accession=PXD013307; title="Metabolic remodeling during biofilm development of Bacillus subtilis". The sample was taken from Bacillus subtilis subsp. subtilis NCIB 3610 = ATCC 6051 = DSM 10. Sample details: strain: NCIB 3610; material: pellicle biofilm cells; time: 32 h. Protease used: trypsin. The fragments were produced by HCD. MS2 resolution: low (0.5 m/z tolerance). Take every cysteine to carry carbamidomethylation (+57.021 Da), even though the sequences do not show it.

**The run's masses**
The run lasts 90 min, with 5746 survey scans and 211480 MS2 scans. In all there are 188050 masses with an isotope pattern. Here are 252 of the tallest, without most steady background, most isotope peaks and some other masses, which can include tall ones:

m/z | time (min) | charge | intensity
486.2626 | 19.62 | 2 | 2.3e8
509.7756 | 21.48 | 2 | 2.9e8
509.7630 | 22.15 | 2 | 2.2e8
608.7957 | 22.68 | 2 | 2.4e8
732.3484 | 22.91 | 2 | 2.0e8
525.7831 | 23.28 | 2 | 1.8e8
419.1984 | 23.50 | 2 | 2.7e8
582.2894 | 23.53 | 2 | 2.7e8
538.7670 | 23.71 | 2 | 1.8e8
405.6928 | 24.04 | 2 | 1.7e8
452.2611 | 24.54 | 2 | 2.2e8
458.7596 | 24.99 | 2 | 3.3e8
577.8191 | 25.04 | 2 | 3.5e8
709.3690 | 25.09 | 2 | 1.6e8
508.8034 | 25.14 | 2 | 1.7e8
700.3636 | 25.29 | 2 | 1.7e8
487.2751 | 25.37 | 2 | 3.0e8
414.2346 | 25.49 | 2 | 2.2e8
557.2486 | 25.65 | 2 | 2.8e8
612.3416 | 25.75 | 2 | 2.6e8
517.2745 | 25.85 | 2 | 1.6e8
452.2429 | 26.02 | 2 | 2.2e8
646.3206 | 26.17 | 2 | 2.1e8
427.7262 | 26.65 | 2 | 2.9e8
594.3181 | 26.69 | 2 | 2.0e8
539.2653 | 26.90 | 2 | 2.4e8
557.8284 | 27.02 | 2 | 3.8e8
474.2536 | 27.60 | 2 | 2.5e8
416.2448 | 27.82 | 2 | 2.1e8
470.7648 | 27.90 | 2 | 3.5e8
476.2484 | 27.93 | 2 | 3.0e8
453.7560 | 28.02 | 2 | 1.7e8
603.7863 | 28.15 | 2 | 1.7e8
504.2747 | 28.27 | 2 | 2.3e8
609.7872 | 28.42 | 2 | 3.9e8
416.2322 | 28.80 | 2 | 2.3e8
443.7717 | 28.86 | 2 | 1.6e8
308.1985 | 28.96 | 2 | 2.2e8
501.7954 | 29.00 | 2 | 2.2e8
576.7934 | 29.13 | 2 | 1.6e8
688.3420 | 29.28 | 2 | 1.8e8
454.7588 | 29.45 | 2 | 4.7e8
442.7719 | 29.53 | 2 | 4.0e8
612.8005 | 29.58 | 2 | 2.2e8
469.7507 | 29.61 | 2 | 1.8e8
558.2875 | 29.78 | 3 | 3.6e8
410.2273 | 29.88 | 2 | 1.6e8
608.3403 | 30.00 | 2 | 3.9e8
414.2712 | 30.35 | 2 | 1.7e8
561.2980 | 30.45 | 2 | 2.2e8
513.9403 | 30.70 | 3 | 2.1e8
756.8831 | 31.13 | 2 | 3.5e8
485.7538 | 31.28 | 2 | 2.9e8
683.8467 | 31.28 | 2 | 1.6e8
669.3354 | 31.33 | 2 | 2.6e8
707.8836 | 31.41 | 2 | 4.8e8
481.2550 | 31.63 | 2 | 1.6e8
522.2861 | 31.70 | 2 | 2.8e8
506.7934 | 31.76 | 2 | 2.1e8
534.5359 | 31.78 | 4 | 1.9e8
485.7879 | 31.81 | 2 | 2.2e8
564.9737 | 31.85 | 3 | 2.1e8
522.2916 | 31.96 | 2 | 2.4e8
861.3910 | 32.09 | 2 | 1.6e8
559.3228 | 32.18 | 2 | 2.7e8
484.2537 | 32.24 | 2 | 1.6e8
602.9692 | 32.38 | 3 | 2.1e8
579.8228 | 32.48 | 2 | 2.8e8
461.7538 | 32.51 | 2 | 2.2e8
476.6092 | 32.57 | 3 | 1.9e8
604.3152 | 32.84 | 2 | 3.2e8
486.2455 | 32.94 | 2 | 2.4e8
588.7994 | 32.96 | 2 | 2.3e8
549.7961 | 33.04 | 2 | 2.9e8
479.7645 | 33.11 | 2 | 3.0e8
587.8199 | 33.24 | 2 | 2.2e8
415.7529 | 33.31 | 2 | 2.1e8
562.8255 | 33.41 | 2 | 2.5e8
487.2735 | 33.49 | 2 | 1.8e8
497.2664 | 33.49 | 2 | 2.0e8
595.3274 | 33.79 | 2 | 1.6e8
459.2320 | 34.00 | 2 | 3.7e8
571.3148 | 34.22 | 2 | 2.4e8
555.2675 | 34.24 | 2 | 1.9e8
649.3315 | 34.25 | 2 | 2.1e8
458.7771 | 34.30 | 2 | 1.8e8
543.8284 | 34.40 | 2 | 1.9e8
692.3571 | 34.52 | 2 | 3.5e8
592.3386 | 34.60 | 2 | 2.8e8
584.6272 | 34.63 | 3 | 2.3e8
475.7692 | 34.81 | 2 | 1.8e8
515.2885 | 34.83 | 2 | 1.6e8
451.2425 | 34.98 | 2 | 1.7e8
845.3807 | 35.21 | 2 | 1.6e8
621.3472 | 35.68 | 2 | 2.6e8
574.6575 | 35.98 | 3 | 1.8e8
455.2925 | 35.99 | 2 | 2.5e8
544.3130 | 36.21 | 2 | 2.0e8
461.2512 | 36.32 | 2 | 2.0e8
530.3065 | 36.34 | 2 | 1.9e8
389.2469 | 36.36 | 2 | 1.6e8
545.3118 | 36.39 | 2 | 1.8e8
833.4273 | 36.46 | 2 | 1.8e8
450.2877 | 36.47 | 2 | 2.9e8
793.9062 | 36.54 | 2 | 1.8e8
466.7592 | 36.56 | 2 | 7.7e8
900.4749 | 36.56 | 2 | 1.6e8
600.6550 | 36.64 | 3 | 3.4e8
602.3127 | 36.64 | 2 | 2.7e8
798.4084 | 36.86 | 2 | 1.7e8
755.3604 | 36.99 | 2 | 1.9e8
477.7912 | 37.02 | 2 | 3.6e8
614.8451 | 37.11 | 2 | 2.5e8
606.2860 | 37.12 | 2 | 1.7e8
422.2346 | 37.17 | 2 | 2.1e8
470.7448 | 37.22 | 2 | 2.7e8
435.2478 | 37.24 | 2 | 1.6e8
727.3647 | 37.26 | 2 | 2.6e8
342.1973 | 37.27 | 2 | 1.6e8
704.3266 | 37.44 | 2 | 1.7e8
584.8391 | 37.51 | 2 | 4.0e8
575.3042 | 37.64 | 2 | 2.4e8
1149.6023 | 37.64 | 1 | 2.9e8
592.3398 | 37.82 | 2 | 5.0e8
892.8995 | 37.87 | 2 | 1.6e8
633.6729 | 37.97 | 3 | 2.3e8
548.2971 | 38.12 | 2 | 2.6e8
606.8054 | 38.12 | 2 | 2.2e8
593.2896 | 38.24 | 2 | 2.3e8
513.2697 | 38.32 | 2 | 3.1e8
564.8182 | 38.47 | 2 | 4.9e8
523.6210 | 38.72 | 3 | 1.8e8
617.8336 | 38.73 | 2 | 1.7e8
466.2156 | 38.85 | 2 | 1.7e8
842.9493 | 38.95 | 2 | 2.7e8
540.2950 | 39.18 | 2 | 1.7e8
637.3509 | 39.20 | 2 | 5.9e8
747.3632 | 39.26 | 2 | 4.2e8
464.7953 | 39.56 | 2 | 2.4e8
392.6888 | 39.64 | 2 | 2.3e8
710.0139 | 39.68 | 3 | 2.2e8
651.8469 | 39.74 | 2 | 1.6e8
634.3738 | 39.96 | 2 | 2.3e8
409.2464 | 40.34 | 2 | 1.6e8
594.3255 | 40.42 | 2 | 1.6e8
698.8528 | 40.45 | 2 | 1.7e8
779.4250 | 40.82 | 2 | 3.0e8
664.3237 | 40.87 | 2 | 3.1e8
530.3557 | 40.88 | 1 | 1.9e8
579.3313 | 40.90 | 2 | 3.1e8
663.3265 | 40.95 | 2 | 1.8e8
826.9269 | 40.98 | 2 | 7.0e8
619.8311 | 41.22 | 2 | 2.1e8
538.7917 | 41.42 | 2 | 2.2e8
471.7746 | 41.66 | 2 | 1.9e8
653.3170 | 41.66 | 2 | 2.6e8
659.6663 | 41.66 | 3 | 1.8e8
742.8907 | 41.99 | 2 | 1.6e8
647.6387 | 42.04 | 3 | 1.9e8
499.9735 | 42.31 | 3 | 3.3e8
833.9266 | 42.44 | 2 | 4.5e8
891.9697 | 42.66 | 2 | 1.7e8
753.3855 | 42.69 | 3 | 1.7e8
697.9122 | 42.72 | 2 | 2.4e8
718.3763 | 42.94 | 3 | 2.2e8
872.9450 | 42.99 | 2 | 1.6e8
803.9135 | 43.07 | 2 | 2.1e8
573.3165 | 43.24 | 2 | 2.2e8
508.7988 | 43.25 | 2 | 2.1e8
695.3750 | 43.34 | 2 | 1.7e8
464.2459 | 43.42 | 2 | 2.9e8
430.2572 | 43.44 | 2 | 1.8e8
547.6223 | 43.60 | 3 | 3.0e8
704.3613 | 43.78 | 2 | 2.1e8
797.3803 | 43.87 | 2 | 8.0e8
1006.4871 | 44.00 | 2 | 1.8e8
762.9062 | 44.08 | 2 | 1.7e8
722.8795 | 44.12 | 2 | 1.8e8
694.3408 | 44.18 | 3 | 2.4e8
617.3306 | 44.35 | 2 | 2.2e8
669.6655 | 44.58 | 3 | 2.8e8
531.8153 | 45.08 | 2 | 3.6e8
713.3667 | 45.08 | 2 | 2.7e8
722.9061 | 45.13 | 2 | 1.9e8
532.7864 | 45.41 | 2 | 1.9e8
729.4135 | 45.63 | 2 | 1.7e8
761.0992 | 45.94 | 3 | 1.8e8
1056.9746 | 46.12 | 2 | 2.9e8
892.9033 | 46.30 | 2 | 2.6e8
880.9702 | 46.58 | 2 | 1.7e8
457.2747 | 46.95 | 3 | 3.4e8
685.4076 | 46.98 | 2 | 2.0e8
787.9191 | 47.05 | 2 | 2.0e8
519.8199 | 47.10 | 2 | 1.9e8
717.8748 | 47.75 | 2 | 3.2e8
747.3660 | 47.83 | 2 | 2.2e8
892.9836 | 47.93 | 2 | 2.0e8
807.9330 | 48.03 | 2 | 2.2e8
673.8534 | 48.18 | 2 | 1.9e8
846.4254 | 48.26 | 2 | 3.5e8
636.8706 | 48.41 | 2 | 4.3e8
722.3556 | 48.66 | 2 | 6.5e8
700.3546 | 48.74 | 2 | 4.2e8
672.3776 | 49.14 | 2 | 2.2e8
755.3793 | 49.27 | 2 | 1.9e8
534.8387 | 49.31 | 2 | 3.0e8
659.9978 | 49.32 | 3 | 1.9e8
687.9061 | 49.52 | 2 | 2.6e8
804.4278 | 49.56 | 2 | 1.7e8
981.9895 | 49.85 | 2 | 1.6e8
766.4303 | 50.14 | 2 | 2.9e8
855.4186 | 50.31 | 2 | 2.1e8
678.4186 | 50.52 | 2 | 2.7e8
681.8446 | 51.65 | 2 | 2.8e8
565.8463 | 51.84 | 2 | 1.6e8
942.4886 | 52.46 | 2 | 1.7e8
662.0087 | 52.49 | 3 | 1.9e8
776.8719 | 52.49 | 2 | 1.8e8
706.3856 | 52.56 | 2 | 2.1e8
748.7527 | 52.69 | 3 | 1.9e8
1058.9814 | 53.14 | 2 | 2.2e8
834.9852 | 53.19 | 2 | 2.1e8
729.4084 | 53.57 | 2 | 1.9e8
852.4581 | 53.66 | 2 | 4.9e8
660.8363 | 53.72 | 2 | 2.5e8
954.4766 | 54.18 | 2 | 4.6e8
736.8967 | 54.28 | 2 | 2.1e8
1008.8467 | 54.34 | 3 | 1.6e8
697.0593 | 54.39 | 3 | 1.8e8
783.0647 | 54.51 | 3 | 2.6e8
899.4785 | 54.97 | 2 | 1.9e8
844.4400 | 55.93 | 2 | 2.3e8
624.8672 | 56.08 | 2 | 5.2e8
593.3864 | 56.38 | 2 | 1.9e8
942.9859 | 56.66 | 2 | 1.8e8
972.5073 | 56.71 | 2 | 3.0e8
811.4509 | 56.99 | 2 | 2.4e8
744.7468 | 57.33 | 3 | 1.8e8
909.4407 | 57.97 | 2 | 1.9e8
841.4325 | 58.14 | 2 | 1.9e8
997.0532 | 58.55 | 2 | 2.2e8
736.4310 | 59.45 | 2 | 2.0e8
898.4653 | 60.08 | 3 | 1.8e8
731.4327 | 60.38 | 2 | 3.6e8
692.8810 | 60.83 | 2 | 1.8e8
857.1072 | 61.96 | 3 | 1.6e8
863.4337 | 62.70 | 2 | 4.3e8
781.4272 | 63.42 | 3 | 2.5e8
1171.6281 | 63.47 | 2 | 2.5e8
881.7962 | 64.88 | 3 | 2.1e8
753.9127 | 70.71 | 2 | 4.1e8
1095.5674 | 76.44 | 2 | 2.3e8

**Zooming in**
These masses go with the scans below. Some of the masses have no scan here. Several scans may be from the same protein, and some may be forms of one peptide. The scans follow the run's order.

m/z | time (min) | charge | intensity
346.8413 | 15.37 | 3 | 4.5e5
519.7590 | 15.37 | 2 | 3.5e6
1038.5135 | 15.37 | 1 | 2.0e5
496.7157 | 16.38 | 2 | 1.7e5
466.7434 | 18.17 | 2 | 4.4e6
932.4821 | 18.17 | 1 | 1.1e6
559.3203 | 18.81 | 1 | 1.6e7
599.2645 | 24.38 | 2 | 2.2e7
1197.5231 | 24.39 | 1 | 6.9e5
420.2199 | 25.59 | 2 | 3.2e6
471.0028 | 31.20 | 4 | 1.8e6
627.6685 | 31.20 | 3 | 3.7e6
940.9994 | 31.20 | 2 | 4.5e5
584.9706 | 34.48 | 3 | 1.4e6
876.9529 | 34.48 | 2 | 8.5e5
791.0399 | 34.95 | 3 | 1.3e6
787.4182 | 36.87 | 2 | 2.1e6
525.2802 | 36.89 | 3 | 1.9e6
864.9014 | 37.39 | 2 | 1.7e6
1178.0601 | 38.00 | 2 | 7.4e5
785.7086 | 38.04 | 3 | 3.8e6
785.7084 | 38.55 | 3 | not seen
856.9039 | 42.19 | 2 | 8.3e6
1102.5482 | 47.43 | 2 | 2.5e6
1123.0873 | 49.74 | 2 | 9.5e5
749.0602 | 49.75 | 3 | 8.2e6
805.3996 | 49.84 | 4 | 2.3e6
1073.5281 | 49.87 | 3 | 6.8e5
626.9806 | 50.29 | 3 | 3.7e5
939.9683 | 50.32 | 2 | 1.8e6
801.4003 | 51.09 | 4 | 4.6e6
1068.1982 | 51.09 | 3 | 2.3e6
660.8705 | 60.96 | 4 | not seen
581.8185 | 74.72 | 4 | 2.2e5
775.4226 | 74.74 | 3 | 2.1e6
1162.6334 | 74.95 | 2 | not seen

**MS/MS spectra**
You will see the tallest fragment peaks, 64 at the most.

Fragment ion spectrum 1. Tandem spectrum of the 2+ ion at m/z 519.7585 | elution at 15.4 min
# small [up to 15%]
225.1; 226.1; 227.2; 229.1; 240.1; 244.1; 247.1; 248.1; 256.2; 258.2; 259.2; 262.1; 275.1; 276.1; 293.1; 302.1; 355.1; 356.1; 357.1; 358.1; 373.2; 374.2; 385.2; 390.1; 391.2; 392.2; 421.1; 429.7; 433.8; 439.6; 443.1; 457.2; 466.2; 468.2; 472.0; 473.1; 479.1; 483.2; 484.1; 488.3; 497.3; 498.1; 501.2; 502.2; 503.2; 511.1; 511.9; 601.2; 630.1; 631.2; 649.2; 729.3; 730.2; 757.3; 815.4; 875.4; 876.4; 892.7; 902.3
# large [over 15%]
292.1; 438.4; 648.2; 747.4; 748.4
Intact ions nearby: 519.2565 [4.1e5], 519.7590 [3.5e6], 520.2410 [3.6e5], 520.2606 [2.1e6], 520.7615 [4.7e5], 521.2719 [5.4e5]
Possible identities:
1. YKVEENEK (prob. 99%)
Source protein: Phosphoglucosamine mutase (glmM, O34824)
Fragment matches:
y2-18	258.2
b2-17	275.1
y2	276.1
b2	292.1
y3	390.1
b3	391.2
b3 isotope	392.2
y7-18^2 or y7-17^2	429.7
y7^2	438.4
y4-18	501.2
y5	648.2
b5	649.2
y6-18	729.3
y6	747.4
y6 isotope	748.4
y7	875.4
y7 isotope	876.4

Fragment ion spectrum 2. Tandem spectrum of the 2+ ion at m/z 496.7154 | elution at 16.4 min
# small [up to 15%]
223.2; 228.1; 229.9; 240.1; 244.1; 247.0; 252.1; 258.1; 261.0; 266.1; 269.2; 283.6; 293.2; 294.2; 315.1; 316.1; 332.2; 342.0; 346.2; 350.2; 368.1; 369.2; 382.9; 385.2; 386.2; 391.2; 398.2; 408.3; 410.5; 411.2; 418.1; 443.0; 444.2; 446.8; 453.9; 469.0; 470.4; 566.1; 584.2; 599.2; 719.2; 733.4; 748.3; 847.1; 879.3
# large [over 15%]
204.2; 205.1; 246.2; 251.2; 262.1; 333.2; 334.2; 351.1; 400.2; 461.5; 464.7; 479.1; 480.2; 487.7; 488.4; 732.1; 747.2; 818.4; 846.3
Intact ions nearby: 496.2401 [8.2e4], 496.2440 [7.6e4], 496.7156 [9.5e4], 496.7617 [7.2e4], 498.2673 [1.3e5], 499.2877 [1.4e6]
Possible identities:
1. LM[+15.9949]DEPEDK (prob. 85%)
2. another sequence or form (prob. 15%)
Source protein: Phosphoglucosamine mutase (glmM, O34824)
Fragment matches:
b2	261.0
y2	262.1
y3	391.2
y4-18	470.4
p-18^2	487.7
b5-18	584.2
y5-18	599.2
y6	732.1
b7	846.3
y7	879.3

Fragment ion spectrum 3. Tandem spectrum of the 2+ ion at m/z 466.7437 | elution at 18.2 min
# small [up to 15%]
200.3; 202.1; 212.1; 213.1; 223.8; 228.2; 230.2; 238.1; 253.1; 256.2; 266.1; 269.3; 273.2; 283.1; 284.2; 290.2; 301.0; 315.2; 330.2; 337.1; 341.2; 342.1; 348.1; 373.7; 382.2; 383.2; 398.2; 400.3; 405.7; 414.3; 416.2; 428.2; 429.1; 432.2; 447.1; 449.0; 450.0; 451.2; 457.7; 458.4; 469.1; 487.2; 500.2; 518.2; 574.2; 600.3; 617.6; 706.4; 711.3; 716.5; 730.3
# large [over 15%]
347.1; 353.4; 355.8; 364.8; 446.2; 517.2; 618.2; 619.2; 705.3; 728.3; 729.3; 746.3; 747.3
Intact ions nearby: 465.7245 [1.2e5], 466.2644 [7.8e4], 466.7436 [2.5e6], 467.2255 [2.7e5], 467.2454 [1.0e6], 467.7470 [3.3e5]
Possible identities:
1. SVQTAVGDR (prob. 99%)
Source protein: Phosphoglucosamine mutase (glmM, O34824)
Fragment matches:
y2	290.2
b3	315.2
y3	347.1
b4	416.2
y4-18	428.2
y4-17	429.1
y4	446.2
y4 isotope	447.1
b5-18	469.1
b5	487.2
y5-17	500.2
y5	517.2
y5 isotope	518.2
y6-18	600.3
y6	618.2
y6 isotope	619.2
y7-18	728.3
y7-17	729.3
y7	746.3
y7 isotope	747.3

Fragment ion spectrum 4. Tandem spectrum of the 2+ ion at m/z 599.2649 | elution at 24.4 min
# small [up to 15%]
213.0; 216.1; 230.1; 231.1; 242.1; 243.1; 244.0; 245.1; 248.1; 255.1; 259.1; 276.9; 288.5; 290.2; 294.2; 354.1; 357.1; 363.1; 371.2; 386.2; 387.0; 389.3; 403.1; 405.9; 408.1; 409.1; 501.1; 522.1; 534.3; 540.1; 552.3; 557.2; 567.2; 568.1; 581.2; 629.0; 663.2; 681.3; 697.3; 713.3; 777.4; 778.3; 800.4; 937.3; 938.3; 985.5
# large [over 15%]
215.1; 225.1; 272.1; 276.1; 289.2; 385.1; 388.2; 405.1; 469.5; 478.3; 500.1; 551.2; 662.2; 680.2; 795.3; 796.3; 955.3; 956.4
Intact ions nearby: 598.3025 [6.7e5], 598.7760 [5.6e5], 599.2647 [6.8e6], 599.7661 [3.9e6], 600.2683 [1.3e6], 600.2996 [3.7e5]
Possible identities:
1. ELCDEYVNR (prob. 99%)
Source protein: Phosphoglucosamine mutase (glmM, O34824)
Fragment matches:
a2	215.1
b2-18	225.1
b2	243.1
y2-17	272.1
y4^2	276.1
y2	289.2
y3-17	371.2
b3-18	385.1
b3-18 isotope	386.2
y3	388.2
y3 isotope	389.3
b3	403.1
y7^2	478.3
b4-18	500.1
b4-18 isotope	501.1
y4	551.2
y4 isotope	552.3
y5	680.2
y5 isotope	681.3
y6-18	777.4
y6	795.3
y6 isotope	796.3
y7-18	937.3
y7-17	938.3
y7	955.3
y7 isotope	956.4

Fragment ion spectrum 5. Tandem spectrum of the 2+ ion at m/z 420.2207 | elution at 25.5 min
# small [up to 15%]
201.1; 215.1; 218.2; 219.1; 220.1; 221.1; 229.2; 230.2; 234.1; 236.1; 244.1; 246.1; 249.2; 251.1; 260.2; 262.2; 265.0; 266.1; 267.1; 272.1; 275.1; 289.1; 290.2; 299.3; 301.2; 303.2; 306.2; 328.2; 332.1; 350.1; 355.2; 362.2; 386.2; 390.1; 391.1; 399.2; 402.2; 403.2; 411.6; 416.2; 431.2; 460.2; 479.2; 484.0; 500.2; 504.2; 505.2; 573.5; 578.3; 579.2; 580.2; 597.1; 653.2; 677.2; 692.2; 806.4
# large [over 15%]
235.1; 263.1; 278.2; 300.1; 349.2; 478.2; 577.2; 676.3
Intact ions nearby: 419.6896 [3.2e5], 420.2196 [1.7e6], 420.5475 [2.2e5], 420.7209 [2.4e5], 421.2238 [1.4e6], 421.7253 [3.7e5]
Possible identities:
1. YVVEAMK (prob. 90%)
Source protein: Phosphoglucosamine mutase (glmM, O34824)
Fragment matches:
a2	235.1
b2	263.1
y2	278.2
y3-17	332.1
y3	349.2
y3 isotope	350.1
b3	362.2
y4-18	460.2
y4	478.2
y4 isotope	479.2
y5	577.2
y5 isotope	578.3
y6	676.3
y6 isotope	677.2

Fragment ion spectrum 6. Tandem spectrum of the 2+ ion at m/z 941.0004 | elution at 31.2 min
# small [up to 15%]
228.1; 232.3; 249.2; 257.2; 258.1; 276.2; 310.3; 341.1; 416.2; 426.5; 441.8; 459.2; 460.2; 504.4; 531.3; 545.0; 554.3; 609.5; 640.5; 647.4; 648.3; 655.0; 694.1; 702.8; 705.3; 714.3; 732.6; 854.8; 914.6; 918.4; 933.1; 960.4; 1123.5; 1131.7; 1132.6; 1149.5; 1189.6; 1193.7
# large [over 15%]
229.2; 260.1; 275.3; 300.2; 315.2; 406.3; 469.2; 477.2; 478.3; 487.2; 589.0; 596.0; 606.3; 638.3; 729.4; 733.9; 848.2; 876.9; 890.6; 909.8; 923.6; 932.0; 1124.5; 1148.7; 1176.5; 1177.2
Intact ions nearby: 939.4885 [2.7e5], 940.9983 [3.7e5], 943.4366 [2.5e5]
Compared with scan 3, the neutral mass is about 948.51 Da heavier. Shared peaks include scan 3's b3, b4 and b5.
Possible identities:
1. SVQTAVGDRYVVEAMKK (prob. 99%)
Source protein: Phosphoglucosamine mutase (glmM, O34824)
Fragment matches:
y2-18	257.2
y2-17	258.1
y2	275.3
b3	315.2
y3	406.3
b4	416.2
a5 or y4-18	459.2
y4-17	460.2
b5-18	469.2
y4	477.2
y4 isotope	478.3
b5	487.2
y5	606.3
y11^2	648.3
y6	705.3
y15^2	848.2
p-18^2	932.0
y9	1123.5
b11	1176.5

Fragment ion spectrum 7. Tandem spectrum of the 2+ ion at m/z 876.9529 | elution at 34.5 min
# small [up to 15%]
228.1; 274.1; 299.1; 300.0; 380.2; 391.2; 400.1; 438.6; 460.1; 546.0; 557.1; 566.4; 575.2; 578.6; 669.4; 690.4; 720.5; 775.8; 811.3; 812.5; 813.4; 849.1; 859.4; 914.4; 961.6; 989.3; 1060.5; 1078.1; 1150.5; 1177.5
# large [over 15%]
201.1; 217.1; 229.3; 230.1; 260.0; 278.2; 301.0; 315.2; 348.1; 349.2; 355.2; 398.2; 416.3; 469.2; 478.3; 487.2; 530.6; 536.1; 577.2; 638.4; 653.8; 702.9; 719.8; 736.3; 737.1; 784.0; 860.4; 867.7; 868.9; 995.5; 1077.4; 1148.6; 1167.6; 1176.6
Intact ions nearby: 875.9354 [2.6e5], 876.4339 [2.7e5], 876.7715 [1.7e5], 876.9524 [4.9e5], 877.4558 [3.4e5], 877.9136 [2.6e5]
Compared with scan 6, this peptide measures about 128.10 Da lighter. The peaks in common include scan 6's b3, b4, b5 and b11. Shifted by that mass: that scan's y3 to 278.2 (y2 here), y4 to 349.2 (y3 here), y5 to 478.3 (y4 here), y6 to 577.2 (y5 here), y9 to 995.5 (y8 here).
Possible identities:
1. SVQTAVGDRYVVEAMK (prob. 99%)
Source protein: Phosphoglucosamine mutase (glmM, O34824)
Fragment matches:
y2	278.2
b3	315.2
y3	349.2
b4-18	398.2
b4	416.3
b5-18	469.2
y4	478.3
b5	487.2
y5	577.2
y12^2	669.4
y14^2	784.0
p-18^2	867.7
b9	914.4
y8	995.5
b10-17	1060.5
y10	1167.6
b11	1176.6
b11 isotope	1177.5

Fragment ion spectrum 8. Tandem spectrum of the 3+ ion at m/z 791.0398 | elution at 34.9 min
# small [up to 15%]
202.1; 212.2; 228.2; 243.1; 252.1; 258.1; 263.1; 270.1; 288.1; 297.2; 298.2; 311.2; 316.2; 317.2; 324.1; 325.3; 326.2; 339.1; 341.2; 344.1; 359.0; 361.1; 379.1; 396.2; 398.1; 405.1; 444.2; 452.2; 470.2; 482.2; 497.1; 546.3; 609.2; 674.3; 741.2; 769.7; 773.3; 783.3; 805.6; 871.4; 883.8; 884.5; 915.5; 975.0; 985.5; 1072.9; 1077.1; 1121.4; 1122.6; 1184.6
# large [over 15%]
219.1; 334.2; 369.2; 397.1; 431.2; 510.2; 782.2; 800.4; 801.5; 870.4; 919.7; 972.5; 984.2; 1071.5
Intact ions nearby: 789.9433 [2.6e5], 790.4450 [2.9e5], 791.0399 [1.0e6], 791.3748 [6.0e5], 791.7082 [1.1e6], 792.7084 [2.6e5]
Possible identities:
1. AM[+15.9949]DAEAGVMISASHNPVQDNGIK (prob. 99%)
Source protein: Phosphoglucosamine mutase (glmM, O34824)
Fragment matches:
b2	219.1
y2-17	243.1
b3-18	316.2
b3	334.2
b4	405.1
y4	431.2
y5	546.3
y6	674.3
y7	773.3
y8	870.4
y8 isotope	871.4
y17^2	883.8
y18^2	919.7
y19-18^2	975.0
y19^2	984.2
y21^2	1077.1
y10	1121.4

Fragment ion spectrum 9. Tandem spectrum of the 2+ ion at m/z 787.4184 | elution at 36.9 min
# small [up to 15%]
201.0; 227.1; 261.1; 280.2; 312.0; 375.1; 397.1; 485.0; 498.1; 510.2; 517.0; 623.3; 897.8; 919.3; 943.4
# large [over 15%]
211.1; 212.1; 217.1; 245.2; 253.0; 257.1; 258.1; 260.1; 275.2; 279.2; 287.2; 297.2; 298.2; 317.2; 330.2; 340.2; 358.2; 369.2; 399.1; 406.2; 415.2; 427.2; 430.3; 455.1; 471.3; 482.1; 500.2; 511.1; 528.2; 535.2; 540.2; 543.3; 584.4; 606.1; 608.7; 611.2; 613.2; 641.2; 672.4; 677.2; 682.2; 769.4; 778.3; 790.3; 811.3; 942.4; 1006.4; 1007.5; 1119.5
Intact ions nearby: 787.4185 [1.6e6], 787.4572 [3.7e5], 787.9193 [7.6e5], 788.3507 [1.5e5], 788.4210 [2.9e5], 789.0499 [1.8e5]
Possible identities:
1. ATGKPLSELAAEMQK (prob. 99%)
Source protein: Phosphoglucosamine mutase (glmM, O34824)
Fragment matches:
b3-18	212.1
y2-18	257.1
y2-17	258.1
y2	275.2
a4	330.2
b4-18	340.2
b4	358.2
y3	406.2
a5	427.2
b5	455.1
y4	535.2
a6	540.2
y5	606.1
y11^2	608.7
y6	677.2
p-18^2	778.3
y7	790.3
y8	919.3
y9	1006.4
y9 isotope	1007.5
y10	1119.5

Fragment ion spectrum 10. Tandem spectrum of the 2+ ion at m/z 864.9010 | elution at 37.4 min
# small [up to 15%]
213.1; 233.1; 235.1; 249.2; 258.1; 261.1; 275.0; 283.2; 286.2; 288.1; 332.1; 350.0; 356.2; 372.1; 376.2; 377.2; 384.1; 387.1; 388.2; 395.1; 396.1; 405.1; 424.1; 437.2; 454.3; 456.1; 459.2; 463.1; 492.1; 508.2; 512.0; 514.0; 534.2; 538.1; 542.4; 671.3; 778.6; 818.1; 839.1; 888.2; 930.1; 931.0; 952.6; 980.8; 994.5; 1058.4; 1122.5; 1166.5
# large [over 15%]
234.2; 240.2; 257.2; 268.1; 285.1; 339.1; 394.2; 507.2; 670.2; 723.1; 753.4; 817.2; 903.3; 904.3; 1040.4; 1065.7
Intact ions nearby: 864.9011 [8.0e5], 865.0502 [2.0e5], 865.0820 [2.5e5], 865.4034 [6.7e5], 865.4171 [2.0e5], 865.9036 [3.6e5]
Possible identities:
1. GNIVDGDQIM[+15.9949]YICSK (prob. 99%)
Source protein: Phosphoglucosamine mutase (glmM, O34824)
Fragment matches:
y2	234.2
a3	257.2
b3-17	268.1
b3	285.1
a4	356.2
y3-18	376.2
y3-17	377.2
b4	384.1
y3	394.2
y3 isotope	395.1
y4	507.2
y4 isotope	508.2
b6-18	538.1
y5	670.2
y12^2	723.1
y6	817.2
y6 isotope	818.1
y8	1058.4

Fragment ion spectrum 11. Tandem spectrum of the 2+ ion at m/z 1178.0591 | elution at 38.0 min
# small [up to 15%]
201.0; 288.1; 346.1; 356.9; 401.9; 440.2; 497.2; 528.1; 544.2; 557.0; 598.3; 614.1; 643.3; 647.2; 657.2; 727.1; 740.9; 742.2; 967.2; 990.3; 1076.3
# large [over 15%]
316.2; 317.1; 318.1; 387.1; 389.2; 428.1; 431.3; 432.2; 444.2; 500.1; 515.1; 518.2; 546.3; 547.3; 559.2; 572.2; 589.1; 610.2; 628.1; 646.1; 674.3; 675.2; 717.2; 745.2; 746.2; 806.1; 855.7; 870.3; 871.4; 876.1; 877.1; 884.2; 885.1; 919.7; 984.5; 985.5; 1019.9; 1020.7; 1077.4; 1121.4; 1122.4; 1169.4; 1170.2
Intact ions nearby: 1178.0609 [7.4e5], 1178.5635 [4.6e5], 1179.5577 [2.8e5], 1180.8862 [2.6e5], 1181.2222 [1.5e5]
Against scan 8, the neutral mass is about 15.99 Da lighter. Recurring here: that scan's y4, y5, y6, y8, y10, y17^2 and y18^2. Shifted by that mass: that scan's b3 to 318.1, b4 to 389.2.
Possible identities:
1. AMDAEAGVMISASHNPVQDNGIK (prob. 99%)
Source protein: Phosphoglucosamine mutase (glmM, O34824)
Fragment matches:
y3	317.1
b3	318.1
b4	389.2
y4	431.3
y4 isotope	432.2
b5-18	500.1
b5	518.2
y5-18	528.1
y5	546.3
b6	589.1
b7-18	628.1
b7	646.1
b7 isotope	647.2
y6-17	657.2
y6	674.3
y6 isotope	675.2
a8	717.2
b8-18	727.1
b8	745.2
b8 isotope	746.2
y15^2	806.1
y8	870.3
y8 isotope	871.4
b9	876.1
b9 isotope	877.1
y17^2	884.2
y18^2	919.7
y9	984.5
b11	1076.3
y10	1121.4
y10 isotope	1122.4

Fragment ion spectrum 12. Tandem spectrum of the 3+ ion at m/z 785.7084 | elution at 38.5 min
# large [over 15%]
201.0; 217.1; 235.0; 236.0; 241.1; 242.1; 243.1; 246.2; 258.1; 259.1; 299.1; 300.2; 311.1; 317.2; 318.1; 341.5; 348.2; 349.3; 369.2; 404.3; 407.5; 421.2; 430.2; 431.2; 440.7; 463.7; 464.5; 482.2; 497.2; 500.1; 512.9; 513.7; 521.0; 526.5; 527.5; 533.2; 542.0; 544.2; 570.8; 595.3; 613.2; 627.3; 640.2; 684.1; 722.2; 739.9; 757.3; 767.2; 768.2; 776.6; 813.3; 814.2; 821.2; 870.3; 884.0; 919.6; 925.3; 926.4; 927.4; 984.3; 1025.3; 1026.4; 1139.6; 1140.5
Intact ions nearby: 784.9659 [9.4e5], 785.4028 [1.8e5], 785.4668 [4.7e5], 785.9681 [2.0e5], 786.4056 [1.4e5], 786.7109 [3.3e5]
Same neutral mass as scan 11, in a different charge state. The peaks in common include scan 11's b3, y3, y4, y8, y17^2 and y18^2.
Possible identities:
1. AMDAEAGVMISASHNPVQDNGIK (prob. 90%)
Source protein: Phosphoglucosamine mutase (glmM, O34824)
Fragment matches:
y2-18	242.1
y3-18	299.1
y3-17 or b3-18	300.2
y3	317.2
b3	318.1
y4	431.2
b5-18	500.1
y16^3	570.8
y12^2	640.2
y13^2	684.1
y8	870.3
y17^2	884.0
y18^2	919.6
y19^2 or y9	984.3

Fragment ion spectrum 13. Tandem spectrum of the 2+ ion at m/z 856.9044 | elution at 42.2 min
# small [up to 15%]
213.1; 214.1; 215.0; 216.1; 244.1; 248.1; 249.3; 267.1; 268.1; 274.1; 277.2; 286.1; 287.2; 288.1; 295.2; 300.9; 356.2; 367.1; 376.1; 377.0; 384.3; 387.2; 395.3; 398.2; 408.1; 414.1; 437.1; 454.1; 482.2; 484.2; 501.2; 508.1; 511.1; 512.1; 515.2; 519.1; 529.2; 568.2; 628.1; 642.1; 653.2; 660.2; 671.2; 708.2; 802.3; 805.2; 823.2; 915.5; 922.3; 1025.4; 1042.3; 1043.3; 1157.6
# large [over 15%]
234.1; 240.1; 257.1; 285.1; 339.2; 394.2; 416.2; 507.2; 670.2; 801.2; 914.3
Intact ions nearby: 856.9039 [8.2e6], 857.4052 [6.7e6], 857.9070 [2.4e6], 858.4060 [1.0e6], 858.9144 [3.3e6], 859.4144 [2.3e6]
Compared with scan 10, the neutral mass is about 15.99 Da lighter. Recurring here: scan 10's b3, b4, y2, y3, y4 and y5. Moved by the same mass: that scan's y6 to 801.2, y8 to 1042.3.
Possible identities:
1. GNIVDGDQIMYICSK (prob. 99%)
Source protein: Phosphoglucosamine mutase (glmM, O34824)
Fragment matches:
y2-18	216.1
y2	234.1
a3	257.1
b3-18	267.1
b3-17	268.1
b3	285.1
a4	356.2
b4-17	367.1
y3-18	376.1
y3-17	377.0
b4	384.3
y3	394.2
y3 isotope	395.3
b5-17	482.2
y4	507.2
y4 isotope	508.1
y5	670.2
y6	801.2
y6 isotope	802.3
y7	914.3
y7 isotope	915.5
y8	1042.3
y9	1157.6

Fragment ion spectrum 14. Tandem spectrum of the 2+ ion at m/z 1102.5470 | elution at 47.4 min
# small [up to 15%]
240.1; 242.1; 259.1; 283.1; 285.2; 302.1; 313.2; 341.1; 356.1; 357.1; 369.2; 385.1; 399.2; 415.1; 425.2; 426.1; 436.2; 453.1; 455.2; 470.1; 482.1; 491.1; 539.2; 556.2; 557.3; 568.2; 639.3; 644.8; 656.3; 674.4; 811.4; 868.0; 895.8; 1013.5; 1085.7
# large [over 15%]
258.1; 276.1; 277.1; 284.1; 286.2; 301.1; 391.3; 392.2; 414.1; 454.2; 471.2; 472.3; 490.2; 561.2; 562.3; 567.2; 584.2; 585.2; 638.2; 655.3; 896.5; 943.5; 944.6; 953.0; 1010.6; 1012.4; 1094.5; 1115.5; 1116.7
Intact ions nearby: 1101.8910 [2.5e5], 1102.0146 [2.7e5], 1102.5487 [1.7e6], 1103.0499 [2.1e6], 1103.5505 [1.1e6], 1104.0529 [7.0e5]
Possible identities:
1. NADLGLAFDGDGDRLIAVDEK (prob. 50%)
2. NADIGLAFDGDGDRLIAVDEK (prob. 50%)
Source protein: Phosphoglucosamine mutase (glmM, O34824)
Fragment matches (top candidate):
y2-18	258.1
y2	276.1
b3-18	283.1
b3-17	284.1
b3	301.1
y3	391.3
y3 isotope	392.2
b4	414.1
b4 isotope	415.1
b5-18	453.1
b5-17	454.2
b5-17 isotope	455.2
b5	471.2
b5 isotope	472.3
y4	490.2
y4 isotope	491.1
a6	556.2
y5	561.2
y5 isotope	562.3
b6-17	567.2
b6-17 isotope	568.2
b6	584.2
b6 isotope	585.2
b7	655.3
y6	674.4
y8	943.5
p-17^2	1094.5
y10	1115.5

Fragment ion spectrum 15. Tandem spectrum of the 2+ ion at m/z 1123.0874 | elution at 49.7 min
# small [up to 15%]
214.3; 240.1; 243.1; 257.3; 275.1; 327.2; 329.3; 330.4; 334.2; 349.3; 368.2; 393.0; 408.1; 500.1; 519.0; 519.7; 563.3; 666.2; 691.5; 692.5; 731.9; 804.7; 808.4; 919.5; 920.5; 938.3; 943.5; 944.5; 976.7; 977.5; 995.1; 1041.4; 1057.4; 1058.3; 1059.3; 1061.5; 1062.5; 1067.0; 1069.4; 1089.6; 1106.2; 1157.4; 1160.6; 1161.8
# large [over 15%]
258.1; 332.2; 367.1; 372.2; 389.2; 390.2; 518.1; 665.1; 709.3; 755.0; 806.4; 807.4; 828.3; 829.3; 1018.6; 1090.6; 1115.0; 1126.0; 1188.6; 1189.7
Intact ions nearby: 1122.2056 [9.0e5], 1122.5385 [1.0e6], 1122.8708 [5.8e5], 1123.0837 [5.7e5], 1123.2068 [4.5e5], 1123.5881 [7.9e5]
Possible identities:
1. LPRPVGADLGLVNDYFEGGQK (prob. 99%)
Source protein: Phosphoglucosamine mutase (glmM, O34824)
Fragment matches:
y2-17	258.1
y2	275.1
y3	332.2
b3-18	349.3
b3	367.1
b3 isotope	368.2
y4-17	372.2
y4	389.2
y4 isotope	390.2
y5-18	500.1
y5	518.1
y5 isotope	519.0
b5	563.3
y6	665.1
y6 isotope	666.2
b7	691.5
b8	806.4
b8 isotope	807.4
y7	828.3
y7 isotope	829.3
b9	919.5
y8	943.5
y8 isotope	944.5
b10	976.7
y9	1057.4
b11	1089.6
p-17^2	1115.0
b12	1188.6

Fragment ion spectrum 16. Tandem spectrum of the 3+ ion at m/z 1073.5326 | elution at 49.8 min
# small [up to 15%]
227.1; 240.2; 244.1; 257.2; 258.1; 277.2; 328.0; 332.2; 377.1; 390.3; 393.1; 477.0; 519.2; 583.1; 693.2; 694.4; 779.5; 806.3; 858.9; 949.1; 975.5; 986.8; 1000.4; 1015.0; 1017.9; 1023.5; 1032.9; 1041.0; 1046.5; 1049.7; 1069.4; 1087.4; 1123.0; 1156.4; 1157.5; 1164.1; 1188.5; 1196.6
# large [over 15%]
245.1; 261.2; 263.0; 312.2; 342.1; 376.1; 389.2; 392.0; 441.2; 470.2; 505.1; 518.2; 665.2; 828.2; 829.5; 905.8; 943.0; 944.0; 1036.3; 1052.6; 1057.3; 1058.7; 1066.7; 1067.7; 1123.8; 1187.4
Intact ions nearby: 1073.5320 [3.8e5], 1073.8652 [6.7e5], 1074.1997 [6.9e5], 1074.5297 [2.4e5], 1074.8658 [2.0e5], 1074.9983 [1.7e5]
Relative to scan 15, the neutral mass is about 973.42 Da heavier. The peaks in common include scan 15's y3, y4, y5, y6, y7 and y9.
Possible identities:
1. LM[+15.9949]DEPEDKLPRPVGADLGLVNDYFEGGQK (prob. 99%)
Source protein: Phosphoglucosamine mutase (glmM, O34824)
Fragment matches:
y2-18	257.2
y2-17	258.1
b2	261.2
y3	332.2
b3	376.1
b3 isotope	377.1
y4	389.2
y4 isotope	390.3
b4	505.1
y5	518.2
y6	665.2
y7	828.2
b18^2	975.5
y27^3	986.8
y19^2	1017.9
y9	1057.3
y20^2	1066.7
p-18^3	1067.7
b9-18	1069.4
b9	1087.4
y21^2	1123.0
y10	1156.4
y22^2	1187.4

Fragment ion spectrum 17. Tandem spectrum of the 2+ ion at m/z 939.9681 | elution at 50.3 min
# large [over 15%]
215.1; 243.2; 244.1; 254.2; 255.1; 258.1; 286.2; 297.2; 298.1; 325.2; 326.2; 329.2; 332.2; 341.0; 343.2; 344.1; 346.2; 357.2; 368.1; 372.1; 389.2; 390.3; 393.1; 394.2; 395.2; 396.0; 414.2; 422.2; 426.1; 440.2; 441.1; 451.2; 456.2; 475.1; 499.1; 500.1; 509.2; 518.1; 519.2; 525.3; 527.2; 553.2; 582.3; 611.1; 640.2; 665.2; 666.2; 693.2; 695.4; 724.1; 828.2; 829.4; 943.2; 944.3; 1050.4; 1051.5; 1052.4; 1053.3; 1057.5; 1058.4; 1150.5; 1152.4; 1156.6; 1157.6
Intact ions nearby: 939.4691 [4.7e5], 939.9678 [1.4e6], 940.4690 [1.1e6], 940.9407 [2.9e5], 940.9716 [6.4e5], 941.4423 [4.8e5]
Against scan 15, the neutral mass is about 366.24 Da lighter. Recurring here: that scan's y3, y4, y5, y6, y7, y8 and y9. Shifted by that mass: scan 15's b7 to 325.2 (b4 here), b8 to 440.2 (b5 here), b9 to 553.2 (b6 here).
Possible identities:
1. PVGADLGLVNDYFEGGQK (prob. 99%)
Source protein: Phosphoglucosamine mutase (glmM, O34824)
Fragment matches:
b3	254.2
y2-17	258.1
b4	325.2
y3	332.2
y4-17	372.1
y4	389.2
y4 isotope	390.3
b5-18	422.2
b5	440.2
b5 isotope	441.1
y5-18	500.1
y5	518.1
b6	553.2
a7	582.3
y6	665.2
a8	695.4
y7	828.2
y8	943.2
b11	1051.5
y9	1057.5
y10	1156.6

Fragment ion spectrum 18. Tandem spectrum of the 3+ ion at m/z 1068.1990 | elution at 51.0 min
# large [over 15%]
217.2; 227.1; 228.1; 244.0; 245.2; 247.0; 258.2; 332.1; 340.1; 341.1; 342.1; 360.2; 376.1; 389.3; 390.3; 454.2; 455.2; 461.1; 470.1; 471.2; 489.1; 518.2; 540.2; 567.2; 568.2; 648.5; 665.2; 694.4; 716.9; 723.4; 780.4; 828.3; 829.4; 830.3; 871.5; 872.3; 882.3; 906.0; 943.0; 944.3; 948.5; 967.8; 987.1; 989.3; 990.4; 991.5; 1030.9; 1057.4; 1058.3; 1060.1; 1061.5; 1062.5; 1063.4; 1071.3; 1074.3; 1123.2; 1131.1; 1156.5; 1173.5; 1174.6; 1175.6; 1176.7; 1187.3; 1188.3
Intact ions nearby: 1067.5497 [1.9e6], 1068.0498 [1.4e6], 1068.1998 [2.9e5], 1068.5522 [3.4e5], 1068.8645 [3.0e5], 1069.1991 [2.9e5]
Against scan 16, the neutral mass is about 16.00 Da lighter. Recurring here: that scan's y5, y6, y7, y9, y10, y21^2, y22^2 and y27^3. Shifted by that mass, divided by the ion's charge: scan 16's b2 to 245.2, b3 to 360.2, b4 to 489.1, b9 to 1071.3, b18^2 to 967.8.
Possible identities:
1. LMDEPEDKLPRPVGADLGLVNDYFEGGQK (prob. 99%)
Source protein: Phosphoglucosamine mutase (glmM, O34824)
Fragment matches:
a2	217.2
b2-18	227.1
b2	245.2
y3	332.1
b3-18	342.1
b3	360.2
y4	389.3
y4 isotope	390.3
a4	461.1
b4	489.1
y5	518.2
b5-18	568.2
y6	665.2
b14-18^2	780.4
y7	828.3
b16^2 or y17-18^2	882.3
y26^3	948.5
b18^2	967.8
y27^3	987.1
y9	1057.4
p-18^3	1062.5
b9	1071.3
y21^2	1123.2
y10	1156.5
y22^2	1187.3
b22^2	1188.3

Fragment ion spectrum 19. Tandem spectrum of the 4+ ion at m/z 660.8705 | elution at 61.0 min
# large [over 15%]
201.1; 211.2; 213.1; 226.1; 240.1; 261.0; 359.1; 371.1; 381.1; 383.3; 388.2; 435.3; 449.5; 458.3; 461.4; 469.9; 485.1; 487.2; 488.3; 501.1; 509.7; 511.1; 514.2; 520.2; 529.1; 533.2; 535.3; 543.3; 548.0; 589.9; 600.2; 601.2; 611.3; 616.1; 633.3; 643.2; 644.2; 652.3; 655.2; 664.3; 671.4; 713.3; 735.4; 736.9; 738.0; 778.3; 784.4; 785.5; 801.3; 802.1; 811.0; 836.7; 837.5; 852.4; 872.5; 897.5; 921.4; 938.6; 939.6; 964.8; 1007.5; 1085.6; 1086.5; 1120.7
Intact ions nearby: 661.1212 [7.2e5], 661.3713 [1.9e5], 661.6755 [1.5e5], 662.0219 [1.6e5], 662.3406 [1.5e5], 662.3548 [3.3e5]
Possible identities:
1. ATGKPLSELAAEMQKFPQLLVNVR (prob. 99%)
Source protein: Phosphoglucosamine mutase (glmM, O34824)
Fragment matches:
y3-17	371.1
y3	388.2
b9^2	449.5
y8^2	469.9
b10^2	485.1
y4	487.2
y4 isotope	488.3
b11^2	520.2
y9^2	543.3
y5	600.2
y5 isotope	601.2
b7	655.2
y11^2	671.4
y6	713.3
y12^2	736.9
b15^2	778.3
b8	784.4
b8 isotope	785.5
y13^2	801.3
y14^2	836.7
b16^2	852.4
y15^2	872.5
b9	897.5
y8	938.6
y8 isotope	939.6
b18^2	964.8
y9	1085.6
y9 isotope	1086.5

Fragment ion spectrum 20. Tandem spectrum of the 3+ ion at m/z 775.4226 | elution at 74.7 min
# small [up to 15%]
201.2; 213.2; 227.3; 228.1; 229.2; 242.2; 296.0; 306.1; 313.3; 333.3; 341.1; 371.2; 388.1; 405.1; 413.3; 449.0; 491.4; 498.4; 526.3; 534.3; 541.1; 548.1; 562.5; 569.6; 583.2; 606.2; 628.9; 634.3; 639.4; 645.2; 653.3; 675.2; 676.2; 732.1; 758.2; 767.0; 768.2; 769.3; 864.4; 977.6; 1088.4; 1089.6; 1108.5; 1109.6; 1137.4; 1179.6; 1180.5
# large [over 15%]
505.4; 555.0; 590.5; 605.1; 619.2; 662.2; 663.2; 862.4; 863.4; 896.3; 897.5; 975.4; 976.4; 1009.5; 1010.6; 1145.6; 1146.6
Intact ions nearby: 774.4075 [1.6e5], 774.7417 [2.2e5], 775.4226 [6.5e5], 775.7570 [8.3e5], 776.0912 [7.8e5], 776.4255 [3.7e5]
Possible identities:
1. ISGHMLEGALVAGLLSIGAEVMR (prob. 99%)
Source protein: Phosphoglucosamine mutase (glmM, O34824)
Fragment matches:
b2	201.2
y2	306.1
y3	405.1
b8^2	413.3
b9^2	449.0
b10^2	505.4
b5	526.3
y4	534.3
b11^2	555.0
b12^2	590.5
y5	605.1
b13^2	619.2
b6	639.4
y6-17	645.2
y6	662.2
y6 isotope	663.2
b14^2	675.2
y8	862.4
y8 isotope	863.4
b9	896.3
b9 isotope	897.5
y9	975.4
y9 isotope	976.4
b10	1009.5
y10	1088.4
y10 isotope	1089.6
b11	1108.5
y11	1145.6
b12	1179.6

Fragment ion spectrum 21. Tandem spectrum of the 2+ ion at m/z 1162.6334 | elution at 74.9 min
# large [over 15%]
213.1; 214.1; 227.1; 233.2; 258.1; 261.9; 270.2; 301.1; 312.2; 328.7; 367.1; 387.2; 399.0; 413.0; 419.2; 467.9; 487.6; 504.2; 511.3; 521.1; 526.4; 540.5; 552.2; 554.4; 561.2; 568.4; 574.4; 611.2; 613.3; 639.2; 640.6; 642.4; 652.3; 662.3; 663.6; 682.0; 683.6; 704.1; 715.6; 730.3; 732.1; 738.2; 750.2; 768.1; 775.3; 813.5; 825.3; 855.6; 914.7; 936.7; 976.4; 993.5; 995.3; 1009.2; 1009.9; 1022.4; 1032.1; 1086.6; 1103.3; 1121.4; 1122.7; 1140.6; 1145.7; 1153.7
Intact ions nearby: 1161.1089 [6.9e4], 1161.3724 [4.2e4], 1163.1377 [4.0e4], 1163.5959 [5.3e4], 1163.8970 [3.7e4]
The same neutral mass as scan 20, at another charge and at about the same time. Recurring here: that scan's b6, y6 and y11.
Possible identities:
1. ISGHMLEGALVAGLLSIGAEVMR (prob. 99%)
Source protein: Phosphoglucosamine mutase (glmM, O34824)
Fragment matches:
b3	258.1
y3-18	387.2
b6	639.2
y6	662.3
b7	768.1
y7	775.3
b8	825.3
y11	1145.7
p-18^2	1153.7

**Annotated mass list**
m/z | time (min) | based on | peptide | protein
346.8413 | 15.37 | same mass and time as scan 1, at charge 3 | YKVEENEK | glmM
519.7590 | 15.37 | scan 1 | YKVEENEK | glmM
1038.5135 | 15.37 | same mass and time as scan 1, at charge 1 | YKVEENEK | glmM
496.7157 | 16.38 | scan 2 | LM[+15.9949]DEPEDK | glmM
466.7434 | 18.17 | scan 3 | SVQTAVGDR | glmM
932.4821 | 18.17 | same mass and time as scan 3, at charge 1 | SVQTAVGDR | glmM
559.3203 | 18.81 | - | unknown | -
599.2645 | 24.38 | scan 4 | ELCDEYVNR | glmM
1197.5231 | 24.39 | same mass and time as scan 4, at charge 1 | ELCDEYVNR | glmM
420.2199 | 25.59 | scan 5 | YVVEAMK | glmM
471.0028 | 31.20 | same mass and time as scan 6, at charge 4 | SVQTAVGDRYVVEAMKK | glmM
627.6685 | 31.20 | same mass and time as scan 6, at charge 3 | SVQTAVGDRYVVEAMKK | glmM
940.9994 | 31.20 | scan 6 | SVQTAVGDRYVVEAMKK | glmM
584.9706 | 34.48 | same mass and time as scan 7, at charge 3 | SVQTAVGDRYVVEAMK | glmM
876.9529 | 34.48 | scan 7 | SVQTAVGDRYVVEAMK | glmM
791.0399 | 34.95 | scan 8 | AM[+15.9949]DAEAGVMISASHNPVQDNGIK | glmM
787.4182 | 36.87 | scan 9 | ATGKPLSELAAEMQK | glmM
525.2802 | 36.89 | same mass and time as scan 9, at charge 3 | ATGKPLSELAAEMQK | glmM
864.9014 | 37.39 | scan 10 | GNIVDGDQIM[+15.9949]YICSK | glmM
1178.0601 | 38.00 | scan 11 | AMDAEAGVMISASHNPVQDNGIK | glmM
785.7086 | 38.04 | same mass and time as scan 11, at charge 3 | AMDAEAGVMISASHNPVQDNGIK | glmM
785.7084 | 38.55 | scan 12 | AMDAEAGVMISASHNPVQDNGIK | glmM
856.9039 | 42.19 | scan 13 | GNIVDGDQIMYICSK | glmM
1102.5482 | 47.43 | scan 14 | NADLGLAFDGDGDRLIAVDEK (I or L uncertain) | glmM
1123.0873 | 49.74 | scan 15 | LPRPVGADLGLVNDYFEGGQK | glmM
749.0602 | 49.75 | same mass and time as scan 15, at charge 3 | LPRPVGADLGLVNDYFEGGQK | glmM
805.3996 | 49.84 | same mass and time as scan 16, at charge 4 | LM[+15.9949]DEPEDKLPRPVGADLGLVNDYFEGGQK | glmM
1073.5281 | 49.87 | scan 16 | LM[+15.9949]DEPEDKLPRPVGADLGLVNDYFEGGQK | glmM
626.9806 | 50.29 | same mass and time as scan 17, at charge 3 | PVGADLGLVNDYFEGGQK | glmM
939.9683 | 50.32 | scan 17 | PVGADLGLVNDYFEGGQK | glmM
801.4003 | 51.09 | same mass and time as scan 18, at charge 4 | LMDEPEDKLPRPVGADLGLVNDYFEGGQK | glmM
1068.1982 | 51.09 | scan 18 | LMDEPEDKLPRPVGADLGLVNDYFEGGQK | glmM
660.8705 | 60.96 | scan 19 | ATGKPLSELAAEMQKFPQLLVNVR | glmM
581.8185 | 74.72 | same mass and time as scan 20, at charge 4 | ISGHMLEGALVAGLLSIGAEVMR | glmM
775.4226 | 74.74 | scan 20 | ISGHMLEGALVAGLLSIGAEVMR | glmM
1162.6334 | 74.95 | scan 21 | ISGHMLEGALVAGLLSIGAEVMR | glmM

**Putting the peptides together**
- Scans 1, 2, 3, 4, 5, 6, 7, 8, 9, 10, 11, 12, 13, 14, 15, 16, 17, 18, 19, 20 and 21: 16 peptides of Phosphoglucosamine mutase (glmM, O34824). These scans cover residues 51-73, 88-110, 130-158, 232-267, 301-317, 354-377, 382-389 and 428-436 of its 448 residues.